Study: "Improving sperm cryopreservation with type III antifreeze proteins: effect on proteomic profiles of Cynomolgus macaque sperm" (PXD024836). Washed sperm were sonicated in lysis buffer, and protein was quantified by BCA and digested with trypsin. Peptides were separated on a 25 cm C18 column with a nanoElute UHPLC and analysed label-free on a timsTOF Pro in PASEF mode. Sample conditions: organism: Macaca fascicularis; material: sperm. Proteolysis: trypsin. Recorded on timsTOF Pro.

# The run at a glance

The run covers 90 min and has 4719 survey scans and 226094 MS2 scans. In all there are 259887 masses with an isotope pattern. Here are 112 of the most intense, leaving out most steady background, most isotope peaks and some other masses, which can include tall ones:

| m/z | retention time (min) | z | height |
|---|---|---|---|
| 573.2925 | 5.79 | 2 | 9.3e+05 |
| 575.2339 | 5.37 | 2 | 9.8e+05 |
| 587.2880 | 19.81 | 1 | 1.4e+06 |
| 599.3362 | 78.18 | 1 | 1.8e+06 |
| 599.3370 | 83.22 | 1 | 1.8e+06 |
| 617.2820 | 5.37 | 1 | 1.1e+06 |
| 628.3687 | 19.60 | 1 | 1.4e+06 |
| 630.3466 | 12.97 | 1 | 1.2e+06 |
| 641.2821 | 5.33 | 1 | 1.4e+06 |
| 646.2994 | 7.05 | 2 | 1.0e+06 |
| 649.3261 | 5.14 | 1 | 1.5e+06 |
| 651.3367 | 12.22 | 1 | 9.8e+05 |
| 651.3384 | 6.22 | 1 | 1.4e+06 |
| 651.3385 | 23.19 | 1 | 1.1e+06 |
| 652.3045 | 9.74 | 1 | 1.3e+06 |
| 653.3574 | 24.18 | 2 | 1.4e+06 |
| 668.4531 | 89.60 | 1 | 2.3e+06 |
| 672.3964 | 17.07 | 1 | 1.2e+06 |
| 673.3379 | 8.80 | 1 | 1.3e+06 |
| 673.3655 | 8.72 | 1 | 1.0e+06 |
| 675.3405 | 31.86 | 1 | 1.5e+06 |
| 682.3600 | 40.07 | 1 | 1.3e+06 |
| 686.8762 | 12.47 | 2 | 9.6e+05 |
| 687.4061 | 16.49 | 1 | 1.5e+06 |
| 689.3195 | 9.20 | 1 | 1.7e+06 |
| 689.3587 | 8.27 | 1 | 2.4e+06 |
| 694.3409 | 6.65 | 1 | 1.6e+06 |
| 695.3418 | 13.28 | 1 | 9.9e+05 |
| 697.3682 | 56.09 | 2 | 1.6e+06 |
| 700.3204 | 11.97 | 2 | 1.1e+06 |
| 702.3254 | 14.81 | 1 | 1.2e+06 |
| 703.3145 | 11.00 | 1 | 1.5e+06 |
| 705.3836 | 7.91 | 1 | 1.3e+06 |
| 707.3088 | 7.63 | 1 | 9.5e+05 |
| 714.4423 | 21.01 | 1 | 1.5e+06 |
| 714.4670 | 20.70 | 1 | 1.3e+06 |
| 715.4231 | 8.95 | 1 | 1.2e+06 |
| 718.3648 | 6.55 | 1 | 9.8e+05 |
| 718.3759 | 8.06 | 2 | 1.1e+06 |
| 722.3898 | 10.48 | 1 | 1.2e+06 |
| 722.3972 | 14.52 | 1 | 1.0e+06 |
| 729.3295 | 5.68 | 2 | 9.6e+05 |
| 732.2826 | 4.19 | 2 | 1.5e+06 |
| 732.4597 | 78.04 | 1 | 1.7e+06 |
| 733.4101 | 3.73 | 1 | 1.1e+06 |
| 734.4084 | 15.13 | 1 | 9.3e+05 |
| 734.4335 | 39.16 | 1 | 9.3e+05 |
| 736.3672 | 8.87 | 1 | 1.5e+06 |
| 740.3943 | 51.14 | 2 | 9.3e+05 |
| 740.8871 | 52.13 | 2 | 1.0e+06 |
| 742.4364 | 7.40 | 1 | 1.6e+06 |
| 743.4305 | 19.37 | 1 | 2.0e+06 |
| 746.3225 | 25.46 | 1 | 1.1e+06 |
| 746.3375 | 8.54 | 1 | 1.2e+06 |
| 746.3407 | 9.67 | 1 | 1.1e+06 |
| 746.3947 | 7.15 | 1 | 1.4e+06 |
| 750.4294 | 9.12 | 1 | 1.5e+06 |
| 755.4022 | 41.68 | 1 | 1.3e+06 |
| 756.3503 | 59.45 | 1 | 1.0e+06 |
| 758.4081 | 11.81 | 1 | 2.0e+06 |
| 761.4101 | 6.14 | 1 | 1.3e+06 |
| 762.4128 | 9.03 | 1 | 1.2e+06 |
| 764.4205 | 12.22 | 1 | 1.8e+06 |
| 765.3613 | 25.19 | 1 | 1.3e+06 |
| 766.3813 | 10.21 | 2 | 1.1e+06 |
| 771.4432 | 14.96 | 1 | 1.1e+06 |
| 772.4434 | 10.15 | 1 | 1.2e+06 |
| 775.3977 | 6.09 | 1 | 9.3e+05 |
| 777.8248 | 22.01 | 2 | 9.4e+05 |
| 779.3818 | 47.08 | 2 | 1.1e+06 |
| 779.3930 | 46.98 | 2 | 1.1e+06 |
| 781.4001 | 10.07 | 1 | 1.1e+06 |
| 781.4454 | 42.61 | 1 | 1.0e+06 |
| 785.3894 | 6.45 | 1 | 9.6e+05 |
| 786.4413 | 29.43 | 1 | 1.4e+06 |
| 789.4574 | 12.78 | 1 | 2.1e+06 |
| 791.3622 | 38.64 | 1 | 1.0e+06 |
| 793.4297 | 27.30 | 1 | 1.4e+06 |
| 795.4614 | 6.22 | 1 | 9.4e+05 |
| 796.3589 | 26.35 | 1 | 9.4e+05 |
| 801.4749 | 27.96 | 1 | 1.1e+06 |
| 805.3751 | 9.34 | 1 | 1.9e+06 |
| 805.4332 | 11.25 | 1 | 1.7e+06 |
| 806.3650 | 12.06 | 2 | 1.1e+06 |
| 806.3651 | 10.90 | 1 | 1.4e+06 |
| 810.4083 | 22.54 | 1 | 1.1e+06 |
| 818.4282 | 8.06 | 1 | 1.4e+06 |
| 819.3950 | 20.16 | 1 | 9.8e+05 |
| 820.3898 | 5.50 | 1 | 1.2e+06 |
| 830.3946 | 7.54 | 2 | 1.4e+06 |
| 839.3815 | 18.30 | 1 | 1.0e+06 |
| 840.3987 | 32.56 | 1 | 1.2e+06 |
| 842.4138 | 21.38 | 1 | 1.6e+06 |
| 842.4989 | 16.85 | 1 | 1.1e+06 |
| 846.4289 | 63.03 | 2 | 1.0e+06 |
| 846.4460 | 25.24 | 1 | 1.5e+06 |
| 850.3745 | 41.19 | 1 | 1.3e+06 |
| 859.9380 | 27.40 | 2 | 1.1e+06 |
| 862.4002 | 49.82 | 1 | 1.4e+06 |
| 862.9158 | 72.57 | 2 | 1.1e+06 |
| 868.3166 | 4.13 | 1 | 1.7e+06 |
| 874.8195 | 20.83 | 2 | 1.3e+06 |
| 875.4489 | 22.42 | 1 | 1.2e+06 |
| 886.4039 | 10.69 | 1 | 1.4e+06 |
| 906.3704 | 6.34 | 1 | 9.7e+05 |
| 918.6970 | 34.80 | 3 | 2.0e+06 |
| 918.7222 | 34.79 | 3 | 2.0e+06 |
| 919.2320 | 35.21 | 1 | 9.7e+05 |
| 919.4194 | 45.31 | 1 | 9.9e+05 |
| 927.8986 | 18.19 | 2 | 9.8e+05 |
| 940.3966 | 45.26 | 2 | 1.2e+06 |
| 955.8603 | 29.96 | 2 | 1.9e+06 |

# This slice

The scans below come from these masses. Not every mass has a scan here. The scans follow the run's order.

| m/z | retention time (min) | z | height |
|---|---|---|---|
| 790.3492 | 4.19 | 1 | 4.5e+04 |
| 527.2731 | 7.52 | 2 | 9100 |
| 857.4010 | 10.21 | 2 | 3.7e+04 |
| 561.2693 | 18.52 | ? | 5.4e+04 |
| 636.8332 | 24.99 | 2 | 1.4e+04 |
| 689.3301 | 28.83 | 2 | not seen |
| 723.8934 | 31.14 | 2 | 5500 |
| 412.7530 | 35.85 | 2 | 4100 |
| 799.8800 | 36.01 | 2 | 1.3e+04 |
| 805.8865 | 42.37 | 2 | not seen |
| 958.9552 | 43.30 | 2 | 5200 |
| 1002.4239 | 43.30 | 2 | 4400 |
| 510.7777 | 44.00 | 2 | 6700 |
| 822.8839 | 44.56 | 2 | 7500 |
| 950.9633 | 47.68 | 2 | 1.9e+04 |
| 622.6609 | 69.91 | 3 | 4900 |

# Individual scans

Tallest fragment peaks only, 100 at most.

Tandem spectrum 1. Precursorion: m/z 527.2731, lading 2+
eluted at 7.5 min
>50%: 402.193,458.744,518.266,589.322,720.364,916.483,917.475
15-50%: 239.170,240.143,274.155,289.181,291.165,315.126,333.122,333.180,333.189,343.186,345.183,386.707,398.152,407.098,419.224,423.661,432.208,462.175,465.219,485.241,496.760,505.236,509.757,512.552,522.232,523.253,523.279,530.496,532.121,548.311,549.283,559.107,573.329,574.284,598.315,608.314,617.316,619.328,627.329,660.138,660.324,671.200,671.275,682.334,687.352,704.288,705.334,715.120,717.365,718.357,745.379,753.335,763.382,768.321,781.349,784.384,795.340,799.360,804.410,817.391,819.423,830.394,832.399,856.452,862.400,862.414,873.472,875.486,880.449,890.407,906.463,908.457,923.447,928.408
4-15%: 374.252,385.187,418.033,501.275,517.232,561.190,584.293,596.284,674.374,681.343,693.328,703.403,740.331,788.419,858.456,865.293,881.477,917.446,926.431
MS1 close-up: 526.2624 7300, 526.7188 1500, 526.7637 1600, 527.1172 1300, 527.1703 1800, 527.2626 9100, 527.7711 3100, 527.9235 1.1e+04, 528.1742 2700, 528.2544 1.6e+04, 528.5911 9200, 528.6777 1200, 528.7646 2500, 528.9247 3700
Matched peaks: y3 +SGK at 291.165, y4 +Q at 419.224, y6 +GI at 589.322, y7 +M at 720.364, y8 +V at 819.423, y9 +P at 916.483, y9 2+ at 458.744, b4 at 465.219, b7 +GIQ at 763.382, y4-NH3 at 402.193, b6-H2O at 617.316, b7-H2O at 745.379, b8-H2O at 832.399, b9-NH3 at 890.407, p-H2O 2+ at 518.266, PVMG internal at 385.187
Proposed peptides: {"HPVMGIQSGK": "99%"}

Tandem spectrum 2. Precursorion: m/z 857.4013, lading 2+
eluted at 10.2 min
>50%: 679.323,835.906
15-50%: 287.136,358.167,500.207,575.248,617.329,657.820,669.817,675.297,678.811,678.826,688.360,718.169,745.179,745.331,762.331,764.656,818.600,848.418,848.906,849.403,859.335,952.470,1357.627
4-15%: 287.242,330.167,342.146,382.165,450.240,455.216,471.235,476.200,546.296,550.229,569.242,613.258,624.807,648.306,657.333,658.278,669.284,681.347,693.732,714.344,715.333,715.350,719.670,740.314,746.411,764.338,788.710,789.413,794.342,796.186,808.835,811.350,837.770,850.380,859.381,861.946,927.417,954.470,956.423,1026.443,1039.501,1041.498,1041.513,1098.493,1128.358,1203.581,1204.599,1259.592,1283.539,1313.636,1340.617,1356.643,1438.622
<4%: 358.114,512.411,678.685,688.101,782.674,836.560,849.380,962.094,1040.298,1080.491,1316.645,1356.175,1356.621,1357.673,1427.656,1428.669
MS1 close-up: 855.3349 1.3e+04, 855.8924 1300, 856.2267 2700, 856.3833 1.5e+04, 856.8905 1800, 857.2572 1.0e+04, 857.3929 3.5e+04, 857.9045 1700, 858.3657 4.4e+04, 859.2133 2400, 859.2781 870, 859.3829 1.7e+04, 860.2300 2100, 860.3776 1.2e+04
Matched peaks: y4 at 546.296, y5 +A at 617.329, y6 +A at 688.360, y7 +T at 789.413, y8 +Y at 952.470, y9 +S at 1039.501, y11 +GY at 1259.592, y12 +P at 1356.643, y12 2+ at 678.826, y13 +A at 1427.656, y13 2+ at 714.344, b3 +TGQ at 287.136, b4 +A at 358.167, b5 +P at 455.216, b7 +GY at 675.297, b8 +S at 762.331, b10 +YT at 1026.443, y12-H2O 2+ at 669.817, b7-NH3 at 658.278, p-H2O 2+ at 848.418, p-NH3 2+ at 848.906, PGYSYT internal at 669.284, p-NH3 2+ isotope at 849.403, y13 isotope at 1428.669
Proposed peptides: {"TGQAPGYSYTAANK(+43.01)NK": "70%", "TGQAPGYSYTAANKNK(+43.01)": "20%"}

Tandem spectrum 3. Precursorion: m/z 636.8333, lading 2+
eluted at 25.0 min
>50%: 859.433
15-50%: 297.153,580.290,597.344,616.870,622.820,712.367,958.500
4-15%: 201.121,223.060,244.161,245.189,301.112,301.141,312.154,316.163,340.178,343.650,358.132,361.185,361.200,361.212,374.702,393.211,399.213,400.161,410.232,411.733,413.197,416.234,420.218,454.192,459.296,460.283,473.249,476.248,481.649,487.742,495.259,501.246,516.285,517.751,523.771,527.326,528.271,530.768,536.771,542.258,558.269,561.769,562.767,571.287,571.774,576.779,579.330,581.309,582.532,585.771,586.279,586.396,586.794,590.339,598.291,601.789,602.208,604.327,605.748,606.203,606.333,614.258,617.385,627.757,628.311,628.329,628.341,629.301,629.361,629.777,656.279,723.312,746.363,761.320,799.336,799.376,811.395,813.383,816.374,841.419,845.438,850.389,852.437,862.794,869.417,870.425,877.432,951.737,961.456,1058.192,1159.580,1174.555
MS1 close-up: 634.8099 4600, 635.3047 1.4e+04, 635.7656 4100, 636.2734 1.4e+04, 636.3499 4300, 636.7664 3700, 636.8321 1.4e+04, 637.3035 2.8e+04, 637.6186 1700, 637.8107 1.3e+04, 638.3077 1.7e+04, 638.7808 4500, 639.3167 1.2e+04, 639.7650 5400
Matched peaks: y3 +VSR at 361.212, y4 +V at 460.283, y5 +H at 597.344, y6 +D at 712.367, y7 +F at 859.433, y8 +V at 958.500, y9 2+ +N at 536.771, y10 +S at 1159.580, y10 2+ at 580.290, b2 +LS at 201.121, b7 at 813.383, y5-H2O at 579.330, y7-H2O at 841.419, y10-H2O 2+ at 571.287, y10-NH3 2+ at 571.774, b3-H2O at 297.153, NVF internal at 361.185, FDH internal at 400.161
Proposed peptides: {"LSNVFDHVVSR": "99%"}

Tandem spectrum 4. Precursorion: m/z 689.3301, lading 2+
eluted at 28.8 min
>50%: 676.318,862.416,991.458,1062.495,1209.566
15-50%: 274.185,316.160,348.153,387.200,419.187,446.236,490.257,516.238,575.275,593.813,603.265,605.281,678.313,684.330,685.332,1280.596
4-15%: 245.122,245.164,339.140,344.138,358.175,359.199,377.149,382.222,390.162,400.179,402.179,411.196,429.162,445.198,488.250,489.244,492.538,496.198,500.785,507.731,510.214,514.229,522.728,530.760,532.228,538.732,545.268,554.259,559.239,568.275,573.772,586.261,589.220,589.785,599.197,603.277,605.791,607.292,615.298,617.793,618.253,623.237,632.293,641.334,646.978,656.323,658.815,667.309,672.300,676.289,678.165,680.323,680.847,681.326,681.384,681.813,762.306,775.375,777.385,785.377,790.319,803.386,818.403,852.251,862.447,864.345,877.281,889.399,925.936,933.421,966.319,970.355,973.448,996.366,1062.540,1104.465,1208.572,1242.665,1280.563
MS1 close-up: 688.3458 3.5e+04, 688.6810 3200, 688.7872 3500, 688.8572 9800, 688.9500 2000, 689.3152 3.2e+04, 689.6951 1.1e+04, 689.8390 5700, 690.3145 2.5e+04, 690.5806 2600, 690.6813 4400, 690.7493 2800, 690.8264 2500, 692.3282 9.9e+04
Matched peaks: y2 +VR at 274.185, y4 +GD at 446.236, y5 +E at 575.275, y6 +T at 676.318, y7 +V at 775.375, y8 +S at 862.416, y9 +E at 991.458, y10 +A at 1062.495, y11 +F at 1209.566, y11 2+ at 605.281, y12 +A at 1280.596, b3 +PAF at 316.160, b4 +A at 387.200, b5 +E at 516.238, b6 +S at 603.277, b8 +VT at 803.386, b11 +EGD at 1104.465, y9-H2O at 973.448, y12-NH3 2+ at 632.293, b7-H2O at 684.330, b8-H2O at 785.377, p-H2O 2+ at 680.323, FAE internal at 348.153, AFAE internal at 419.187
Proposed peptides: {"PAFAESVTEGDVR": "99%"}

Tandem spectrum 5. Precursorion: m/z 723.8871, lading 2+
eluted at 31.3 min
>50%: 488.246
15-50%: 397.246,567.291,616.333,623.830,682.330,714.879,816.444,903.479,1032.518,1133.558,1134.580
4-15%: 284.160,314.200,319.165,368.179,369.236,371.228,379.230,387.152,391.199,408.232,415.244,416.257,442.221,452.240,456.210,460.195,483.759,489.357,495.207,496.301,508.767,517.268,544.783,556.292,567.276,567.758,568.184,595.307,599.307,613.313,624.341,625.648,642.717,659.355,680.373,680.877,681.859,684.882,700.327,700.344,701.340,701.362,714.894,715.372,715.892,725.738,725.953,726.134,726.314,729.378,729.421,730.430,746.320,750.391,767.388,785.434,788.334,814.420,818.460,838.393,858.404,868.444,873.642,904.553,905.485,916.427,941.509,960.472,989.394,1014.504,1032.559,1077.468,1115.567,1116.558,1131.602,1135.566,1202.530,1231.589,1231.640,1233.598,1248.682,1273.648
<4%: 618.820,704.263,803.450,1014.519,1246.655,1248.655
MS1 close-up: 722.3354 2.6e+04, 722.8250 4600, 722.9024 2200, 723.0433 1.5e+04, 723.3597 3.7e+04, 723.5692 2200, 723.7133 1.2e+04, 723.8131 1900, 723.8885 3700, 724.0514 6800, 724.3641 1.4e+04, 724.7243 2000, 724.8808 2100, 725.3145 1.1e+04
Matched peaks: y3 +TDR at 391.199, y4 +P at 488.246, y5 +K at 616.333, y6 +L at 729.421, y7 +S at 816.444, y8 +S at 903.479, y8 2+ at 452.240, y9 +E at 1032.518, y10 +T at 1133.558, y10 2+ at 567.291, y11 +L at 1246.655, y11 2+ at 623.830, y12 2+ +L at 680.373, b3 +SLL at 314.200, b4 +T at 415.244, y5-NH3 at 599.307, y9-H2O at 1014.519, y10-H2O at 1115.567, y10-NH3 at 1116.558, b4-H2O at 397.246, b6-H2O at 613.313, b7-H2O at 700.344, b9-H2O at 941.509, p-H2O 2+ at 714.894, p-NH3 2+ at 715.372, y12 2+ isotope at 680.877
Proposed peptides: {"SLLTESSLKPTDR": "99%"}

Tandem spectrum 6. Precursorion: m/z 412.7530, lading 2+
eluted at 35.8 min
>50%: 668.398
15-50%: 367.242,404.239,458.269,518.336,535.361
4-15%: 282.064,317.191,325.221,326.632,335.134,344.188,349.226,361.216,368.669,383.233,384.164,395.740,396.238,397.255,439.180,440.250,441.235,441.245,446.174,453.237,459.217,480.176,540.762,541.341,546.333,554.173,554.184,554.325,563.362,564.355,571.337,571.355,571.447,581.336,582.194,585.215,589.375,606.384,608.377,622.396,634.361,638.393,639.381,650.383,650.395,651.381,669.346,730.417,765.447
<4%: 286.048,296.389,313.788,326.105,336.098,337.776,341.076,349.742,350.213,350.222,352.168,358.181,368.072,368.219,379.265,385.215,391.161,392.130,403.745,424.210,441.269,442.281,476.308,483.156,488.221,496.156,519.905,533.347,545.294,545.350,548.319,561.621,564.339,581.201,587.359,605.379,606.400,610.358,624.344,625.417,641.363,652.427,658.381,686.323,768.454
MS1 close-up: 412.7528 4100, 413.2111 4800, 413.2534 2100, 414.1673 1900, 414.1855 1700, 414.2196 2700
Matched peaks: y3 +VSR at 361.216, y4 +P at 458.269, y5 +L at 571.355, y6 +P at 668.398, b3 +RPL at 367.242, b5 +PV at 563.362, b6 +S at 650.395, y3-NH3 at 344.188, y4-NH3 at 441.245, y5-NH3 at 554.325, y6-NH3 at 651.381, b3-NH3 at 350.213, b5-H2O at 545.350, b5-NH3 at 546.333, b6-NH3 2+ at 317.191, a6 at 622.396, p-NH3 2+ at 404.239
Proposed peptides: {"RPLPVSR": "99%"}

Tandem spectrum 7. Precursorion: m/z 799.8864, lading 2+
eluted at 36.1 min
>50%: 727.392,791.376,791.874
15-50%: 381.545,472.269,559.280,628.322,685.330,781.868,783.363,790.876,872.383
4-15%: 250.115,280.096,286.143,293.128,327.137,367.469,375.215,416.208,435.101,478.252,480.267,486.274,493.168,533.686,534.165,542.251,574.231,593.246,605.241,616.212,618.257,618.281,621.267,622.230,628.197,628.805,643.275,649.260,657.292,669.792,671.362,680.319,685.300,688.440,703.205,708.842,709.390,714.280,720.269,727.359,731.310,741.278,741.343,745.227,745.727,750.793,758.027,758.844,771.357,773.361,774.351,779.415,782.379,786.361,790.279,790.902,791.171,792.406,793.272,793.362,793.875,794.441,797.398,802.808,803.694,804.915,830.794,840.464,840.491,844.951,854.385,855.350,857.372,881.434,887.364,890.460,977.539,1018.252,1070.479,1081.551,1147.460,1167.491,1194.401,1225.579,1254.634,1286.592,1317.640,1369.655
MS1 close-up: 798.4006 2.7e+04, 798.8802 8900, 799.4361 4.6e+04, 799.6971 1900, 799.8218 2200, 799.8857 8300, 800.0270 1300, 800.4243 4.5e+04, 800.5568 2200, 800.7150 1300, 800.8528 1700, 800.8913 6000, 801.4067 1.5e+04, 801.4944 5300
Matched peaks: y3 +LDK at 375.215, y4 +P at 472.269, y7 +PTG at 727.392, y8 +L at 840.491, y9 +H at 977.539, y11 +YN at 1254.634, y12 +D at 1369.655, y12 2+ at 685.330, b5 at 622.230, b7 +HL at 872.383, b9 +PT at 1070.479, y7-H2O at 709.390, y9-H2O 2+ at 480.267, y13-NH3 2+ at 727.359, b6-H2O at 741.278, b7-H2O at 854.385, b7-NH3 at 855.350, p-H2O 2+ at 790.876, p-NH3 2+ at 791.376, p-NH3 2+ isotope at 791.874
Proposed peptides: {"QTDYNHLPTGPLDK": "99%"}

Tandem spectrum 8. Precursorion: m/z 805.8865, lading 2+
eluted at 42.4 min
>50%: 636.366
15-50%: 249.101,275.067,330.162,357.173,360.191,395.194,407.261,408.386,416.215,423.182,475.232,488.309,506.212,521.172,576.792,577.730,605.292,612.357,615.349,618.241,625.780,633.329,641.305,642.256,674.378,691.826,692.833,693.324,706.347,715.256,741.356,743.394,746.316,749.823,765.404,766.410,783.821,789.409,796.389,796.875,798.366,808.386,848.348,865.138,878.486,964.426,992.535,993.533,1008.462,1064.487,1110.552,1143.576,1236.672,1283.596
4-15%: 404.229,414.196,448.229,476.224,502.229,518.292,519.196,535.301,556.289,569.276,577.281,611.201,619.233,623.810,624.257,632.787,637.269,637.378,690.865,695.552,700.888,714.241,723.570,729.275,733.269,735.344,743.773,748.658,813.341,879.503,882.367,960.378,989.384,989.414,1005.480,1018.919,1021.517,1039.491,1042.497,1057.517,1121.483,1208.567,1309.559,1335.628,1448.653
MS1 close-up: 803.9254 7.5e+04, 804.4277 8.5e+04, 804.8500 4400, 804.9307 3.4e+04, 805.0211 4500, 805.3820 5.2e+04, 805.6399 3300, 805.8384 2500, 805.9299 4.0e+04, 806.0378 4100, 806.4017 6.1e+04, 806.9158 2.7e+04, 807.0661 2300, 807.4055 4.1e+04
Matched peaks: y3 +FLK at 407.261, y5 +TQ at 636.366, y6 +E at 765.404, y7 +I at 878.486, y8 +N at 992.535, y9 2+ +C(+57.02) at 576.792, y10 2+ +E at 641.305, y11 2+ +T at 691.826, y12 2+ +V at 741.356, b3 +EVT at 330.162, b5 +EC(+57.02) at 619.233, b6 +N at 733.269, y4-NH3 at 518.292, y10-NH3 2+ at 632.787, b6-H2O at 715.256, p-H2O 2+ at 796.875, NIE internal at 357.173, y8 isotope at 993.533
Proposed peptides: {"EVTEC(+57.02)NIETQFLK": "99%"}

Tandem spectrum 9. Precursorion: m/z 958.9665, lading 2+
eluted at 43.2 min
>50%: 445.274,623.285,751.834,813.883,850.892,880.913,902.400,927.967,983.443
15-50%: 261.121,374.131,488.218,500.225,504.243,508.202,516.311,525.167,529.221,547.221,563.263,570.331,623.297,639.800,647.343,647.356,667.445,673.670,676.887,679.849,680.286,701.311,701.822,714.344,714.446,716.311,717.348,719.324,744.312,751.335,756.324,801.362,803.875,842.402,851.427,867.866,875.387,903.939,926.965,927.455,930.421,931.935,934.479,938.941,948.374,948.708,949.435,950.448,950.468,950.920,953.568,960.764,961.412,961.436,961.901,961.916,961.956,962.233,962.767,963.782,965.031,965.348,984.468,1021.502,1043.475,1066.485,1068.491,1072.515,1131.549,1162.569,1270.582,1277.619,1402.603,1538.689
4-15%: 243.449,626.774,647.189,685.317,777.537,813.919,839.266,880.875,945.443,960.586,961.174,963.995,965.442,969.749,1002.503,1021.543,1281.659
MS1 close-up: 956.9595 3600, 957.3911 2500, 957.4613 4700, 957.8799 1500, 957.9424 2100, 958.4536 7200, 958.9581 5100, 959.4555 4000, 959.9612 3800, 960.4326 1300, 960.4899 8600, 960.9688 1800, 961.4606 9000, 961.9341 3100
Matched peaks: y5 at 445.274, y6 +A at 516.311, y7 +M at 647.356, y9 +TW at 934.479, y16 2+ at 880.913, b5 at 504.243, b7 +HD at 756.324, b9 +NI at 983.443, b11 +TW at 1270.582, b12 2+ +M at 701.311, b6-H2O at 623.297, b9-H2O at 965.442, b10-H2O at 1066.485, p-CH4SO 2+ at 926.965, p-NH3 2+ at 950.468
Proposed peptides: {"GVM(+15.99)LSHDNITWMAGAVAK": "90%"}

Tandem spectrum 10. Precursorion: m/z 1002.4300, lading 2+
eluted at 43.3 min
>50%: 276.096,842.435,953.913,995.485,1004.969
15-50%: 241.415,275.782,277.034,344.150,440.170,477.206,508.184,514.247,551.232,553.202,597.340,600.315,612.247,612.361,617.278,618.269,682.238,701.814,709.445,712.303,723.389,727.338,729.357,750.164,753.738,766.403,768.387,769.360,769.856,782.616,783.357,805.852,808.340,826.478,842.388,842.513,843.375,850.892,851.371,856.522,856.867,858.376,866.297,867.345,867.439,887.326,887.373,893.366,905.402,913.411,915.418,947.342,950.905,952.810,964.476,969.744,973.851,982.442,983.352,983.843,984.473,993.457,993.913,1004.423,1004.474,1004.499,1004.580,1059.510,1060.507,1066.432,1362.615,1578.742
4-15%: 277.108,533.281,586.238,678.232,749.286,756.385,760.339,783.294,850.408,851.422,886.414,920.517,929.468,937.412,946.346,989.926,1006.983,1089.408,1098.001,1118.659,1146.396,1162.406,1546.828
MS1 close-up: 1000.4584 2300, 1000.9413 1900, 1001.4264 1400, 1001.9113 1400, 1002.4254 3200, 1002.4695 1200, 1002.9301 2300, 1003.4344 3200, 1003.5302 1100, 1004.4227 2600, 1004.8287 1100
Matched peaks: y2 +PC(+57.02) at 276.096, y4 +NY at 553.202, y5 +E at 682.238, y6 +T at 783.294, y7 +Y at 946.346, y9 +SE at 1162.406, y14 2+ at 887.373, b6 at 729.357, b7 +L at 842.435, b8 +S at 929.468, b13 2+ at 783.357, b15 2+ +YP at 913.411, p-NH3 2+ at 993.913
Proposed peptides: {"TEKPC(+57.02)LLSEYTENYPC(+57.02)": "90%"}

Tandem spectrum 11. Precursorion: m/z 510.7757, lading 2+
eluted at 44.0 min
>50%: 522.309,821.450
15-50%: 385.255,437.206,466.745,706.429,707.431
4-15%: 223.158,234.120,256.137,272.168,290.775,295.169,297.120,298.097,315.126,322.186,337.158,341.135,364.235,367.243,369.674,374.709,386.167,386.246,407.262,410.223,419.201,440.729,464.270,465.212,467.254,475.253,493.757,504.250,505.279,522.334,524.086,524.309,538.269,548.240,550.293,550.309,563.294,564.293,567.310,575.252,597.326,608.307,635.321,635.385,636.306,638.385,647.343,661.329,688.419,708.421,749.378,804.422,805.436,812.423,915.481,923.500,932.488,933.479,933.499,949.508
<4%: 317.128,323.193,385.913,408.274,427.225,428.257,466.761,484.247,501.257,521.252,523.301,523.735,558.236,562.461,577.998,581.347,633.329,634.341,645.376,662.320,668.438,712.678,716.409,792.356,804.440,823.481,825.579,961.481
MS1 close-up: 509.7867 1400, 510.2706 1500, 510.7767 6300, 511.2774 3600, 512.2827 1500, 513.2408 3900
Matched peaks: y2 +PR at 272.168, y3 +I at 385.255, y4 +H at 522.309, y5 +L at 635.385, y6 +A at 706.429, y7 +D at 821.450, y8 +Q at 949.508, y8 2+ at 475.253, b3 +AQD at 315.126, b4 +A at 386.167, b6 +LH at 636.306, b7 +I at 749.378, y3-H2O at 367.243, y4-NH3 at 505.279, y7-NH3 at 804.440, y8-NH3 at 932.488, y8-NH3 2+ at 466.745, b3-H2O at 297.120, b3-NH3 at 298.097, a6 at 608.307, ALH internal at 322.186, y8-NH3 isotope at 933.499
Proposed peptides: {"AQDALHIPR": "99%"}

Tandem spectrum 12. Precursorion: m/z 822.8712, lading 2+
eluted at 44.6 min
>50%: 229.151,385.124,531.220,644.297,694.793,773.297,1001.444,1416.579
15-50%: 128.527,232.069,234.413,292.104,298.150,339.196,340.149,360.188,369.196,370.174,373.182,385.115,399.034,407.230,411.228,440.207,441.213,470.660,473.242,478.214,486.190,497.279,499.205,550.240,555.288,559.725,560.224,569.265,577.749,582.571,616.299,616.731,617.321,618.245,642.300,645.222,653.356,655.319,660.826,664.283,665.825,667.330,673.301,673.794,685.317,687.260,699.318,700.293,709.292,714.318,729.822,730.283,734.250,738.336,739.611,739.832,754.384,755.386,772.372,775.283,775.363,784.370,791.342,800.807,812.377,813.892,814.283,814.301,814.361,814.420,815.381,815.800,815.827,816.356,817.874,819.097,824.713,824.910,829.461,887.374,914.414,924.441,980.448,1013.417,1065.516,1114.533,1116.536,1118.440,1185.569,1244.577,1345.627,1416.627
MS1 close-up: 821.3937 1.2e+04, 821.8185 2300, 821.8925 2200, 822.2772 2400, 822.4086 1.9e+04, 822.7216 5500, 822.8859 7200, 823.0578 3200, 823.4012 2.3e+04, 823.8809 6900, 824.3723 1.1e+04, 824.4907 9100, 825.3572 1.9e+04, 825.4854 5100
Matched peaks: y2 +PL at 229.151, y5 +PYQ at 617.321, y6 +H at 754.384, y7 +C(+57.02) at 914.414, y8 +S at 1001.444, y9 +I at 1114.533, y10 +A at 1185.569, y11 2+ +C(+57.02) at 673.301, b5 at 531.220, b6 +I at 644.297, b12 at 1416.579, y11-H2O 2+ at 664.283, b12-NH3 2+ at 700.293, p-NH3 2+ at 814.361
Proposed peptides: {"DAIC(+57.02)AISC(+57.02)HPYQPL": "99%"}

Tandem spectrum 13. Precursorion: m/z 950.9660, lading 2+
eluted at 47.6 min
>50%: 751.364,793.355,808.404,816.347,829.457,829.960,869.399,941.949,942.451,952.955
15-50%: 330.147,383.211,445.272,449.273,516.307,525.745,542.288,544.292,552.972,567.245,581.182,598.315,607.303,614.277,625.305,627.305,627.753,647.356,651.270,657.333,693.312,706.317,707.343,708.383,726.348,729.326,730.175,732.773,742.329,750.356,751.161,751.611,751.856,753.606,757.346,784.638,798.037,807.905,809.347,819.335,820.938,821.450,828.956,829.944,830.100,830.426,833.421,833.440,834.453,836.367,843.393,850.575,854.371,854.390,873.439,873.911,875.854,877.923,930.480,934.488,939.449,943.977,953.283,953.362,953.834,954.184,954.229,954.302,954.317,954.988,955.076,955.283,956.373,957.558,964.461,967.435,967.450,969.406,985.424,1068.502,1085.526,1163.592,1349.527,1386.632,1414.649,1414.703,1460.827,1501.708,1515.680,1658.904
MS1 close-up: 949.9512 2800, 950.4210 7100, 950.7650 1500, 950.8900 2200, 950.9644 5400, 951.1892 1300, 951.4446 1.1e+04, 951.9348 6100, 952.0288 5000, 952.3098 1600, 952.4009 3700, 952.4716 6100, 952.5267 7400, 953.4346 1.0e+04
Against scan 9, this peptide measures about 16.00 Da lighter. The peaks in common include scan 9's y5, y6, y7 and y9. Shifted by that mass, divided by the ion's charge: scan 9's b9 to 967.450, b12 2+ to 693.312.
Matched peaks: y5 at 445.272, y6 +A at 516.307, y7 +M at 647.356, y8 +W at 833.440, y9 +T at 934.488, y13 2+ at 707.343, b6 at 625.305, b8 +DN at 854.390, b9 +I at 967.450, b10 +T at 1068.502, b12 2+ +WM at 693.312, b14 2+ +AG at 757.346, b17 2+ +AVA at 877.923, b4-H2O at 383.211, b6-H2O at 607.303, b8-H2O at 836.367, b10-H2O 2+ at 525.745, b17-NH3 2+ at 869.399, p-H2O 2+ at 941.949, p-NH3 2+ at 942.451
Proposed peptides: {"GVMLSHDNITWMAGAVAK": "99%"}

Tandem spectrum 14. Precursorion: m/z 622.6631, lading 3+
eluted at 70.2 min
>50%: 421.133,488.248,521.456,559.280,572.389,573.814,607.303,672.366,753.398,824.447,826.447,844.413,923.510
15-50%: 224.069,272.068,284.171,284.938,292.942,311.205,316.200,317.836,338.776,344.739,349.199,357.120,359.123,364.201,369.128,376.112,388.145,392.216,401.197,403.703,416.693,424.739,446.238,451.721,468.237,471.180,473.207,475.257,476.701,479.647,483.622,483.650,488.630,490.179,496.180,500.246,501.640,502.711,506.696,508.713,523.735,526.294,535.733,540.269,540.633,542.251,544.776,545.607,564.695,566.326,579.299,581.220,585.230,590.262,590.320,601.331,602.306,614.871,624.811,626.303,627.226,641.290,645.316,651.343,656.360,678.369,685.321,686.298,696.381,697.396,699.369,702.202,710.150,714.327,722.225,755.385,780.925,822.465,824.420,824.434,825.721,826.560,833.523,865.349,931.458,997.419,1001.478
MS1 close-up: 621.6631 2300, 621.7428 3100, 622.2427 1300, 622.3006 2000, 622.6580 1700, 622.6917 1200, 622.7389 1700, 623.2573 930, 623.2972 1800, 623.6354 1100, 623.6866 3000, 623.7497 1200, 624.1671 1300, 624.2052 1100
Matched peaks: y2 +HK at 284.171, y6 at 696.381, y7 +G at 753.398, y8 +A at 824.447, y9 +V at 923.510, b4 at 488.248, b5 +A at 559.280, b6 +I at 672.366, b8 +GD at 844.413, b5-NH3 at 542.251
Proposed peptides: {"PNIYAIGDVVAGPMLAHK": "99%"}

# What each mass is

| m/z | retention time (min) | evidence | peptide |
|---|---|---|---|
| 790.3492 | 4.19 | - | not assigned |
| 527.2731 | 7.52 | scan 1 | HPVMGIQSGK |
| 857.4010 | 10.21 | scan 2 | TGQAPGYSYTAANK(+43.01)NK (site uncertain) |
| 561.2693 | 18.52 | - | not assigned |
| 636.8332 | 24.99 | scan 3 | LSNVFDHVVSR |
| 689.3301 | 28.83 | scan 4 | PAFAESVTEGDVR |
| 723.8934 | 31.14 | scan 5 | SLLTESSLKPTDR |
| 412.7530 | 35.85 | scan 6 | RPLPVSR |
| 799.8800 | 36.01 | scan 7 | QTDYNHLPTGPLDK |
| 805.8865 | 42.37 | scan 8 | EVTEC(+57.02)NIETQFLK |
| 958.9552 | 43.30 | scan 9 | GVM(+15.99)LSHDNITWMAGAVAK |
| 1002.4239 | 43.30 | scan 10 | TEKPC(+57.02)LLSEYTENYPC(+57.02) |
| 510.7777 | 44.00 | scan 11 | AQDALHIPR |
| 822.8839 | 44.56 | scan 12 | DAIC(+57.02)AISC(+57.02)HPYQPL |
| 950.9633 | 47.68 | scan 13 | GVMLSHDNITWMAGAVAK |
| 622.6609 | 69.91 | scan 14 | PNIYAIGDVVAGPMLAHK |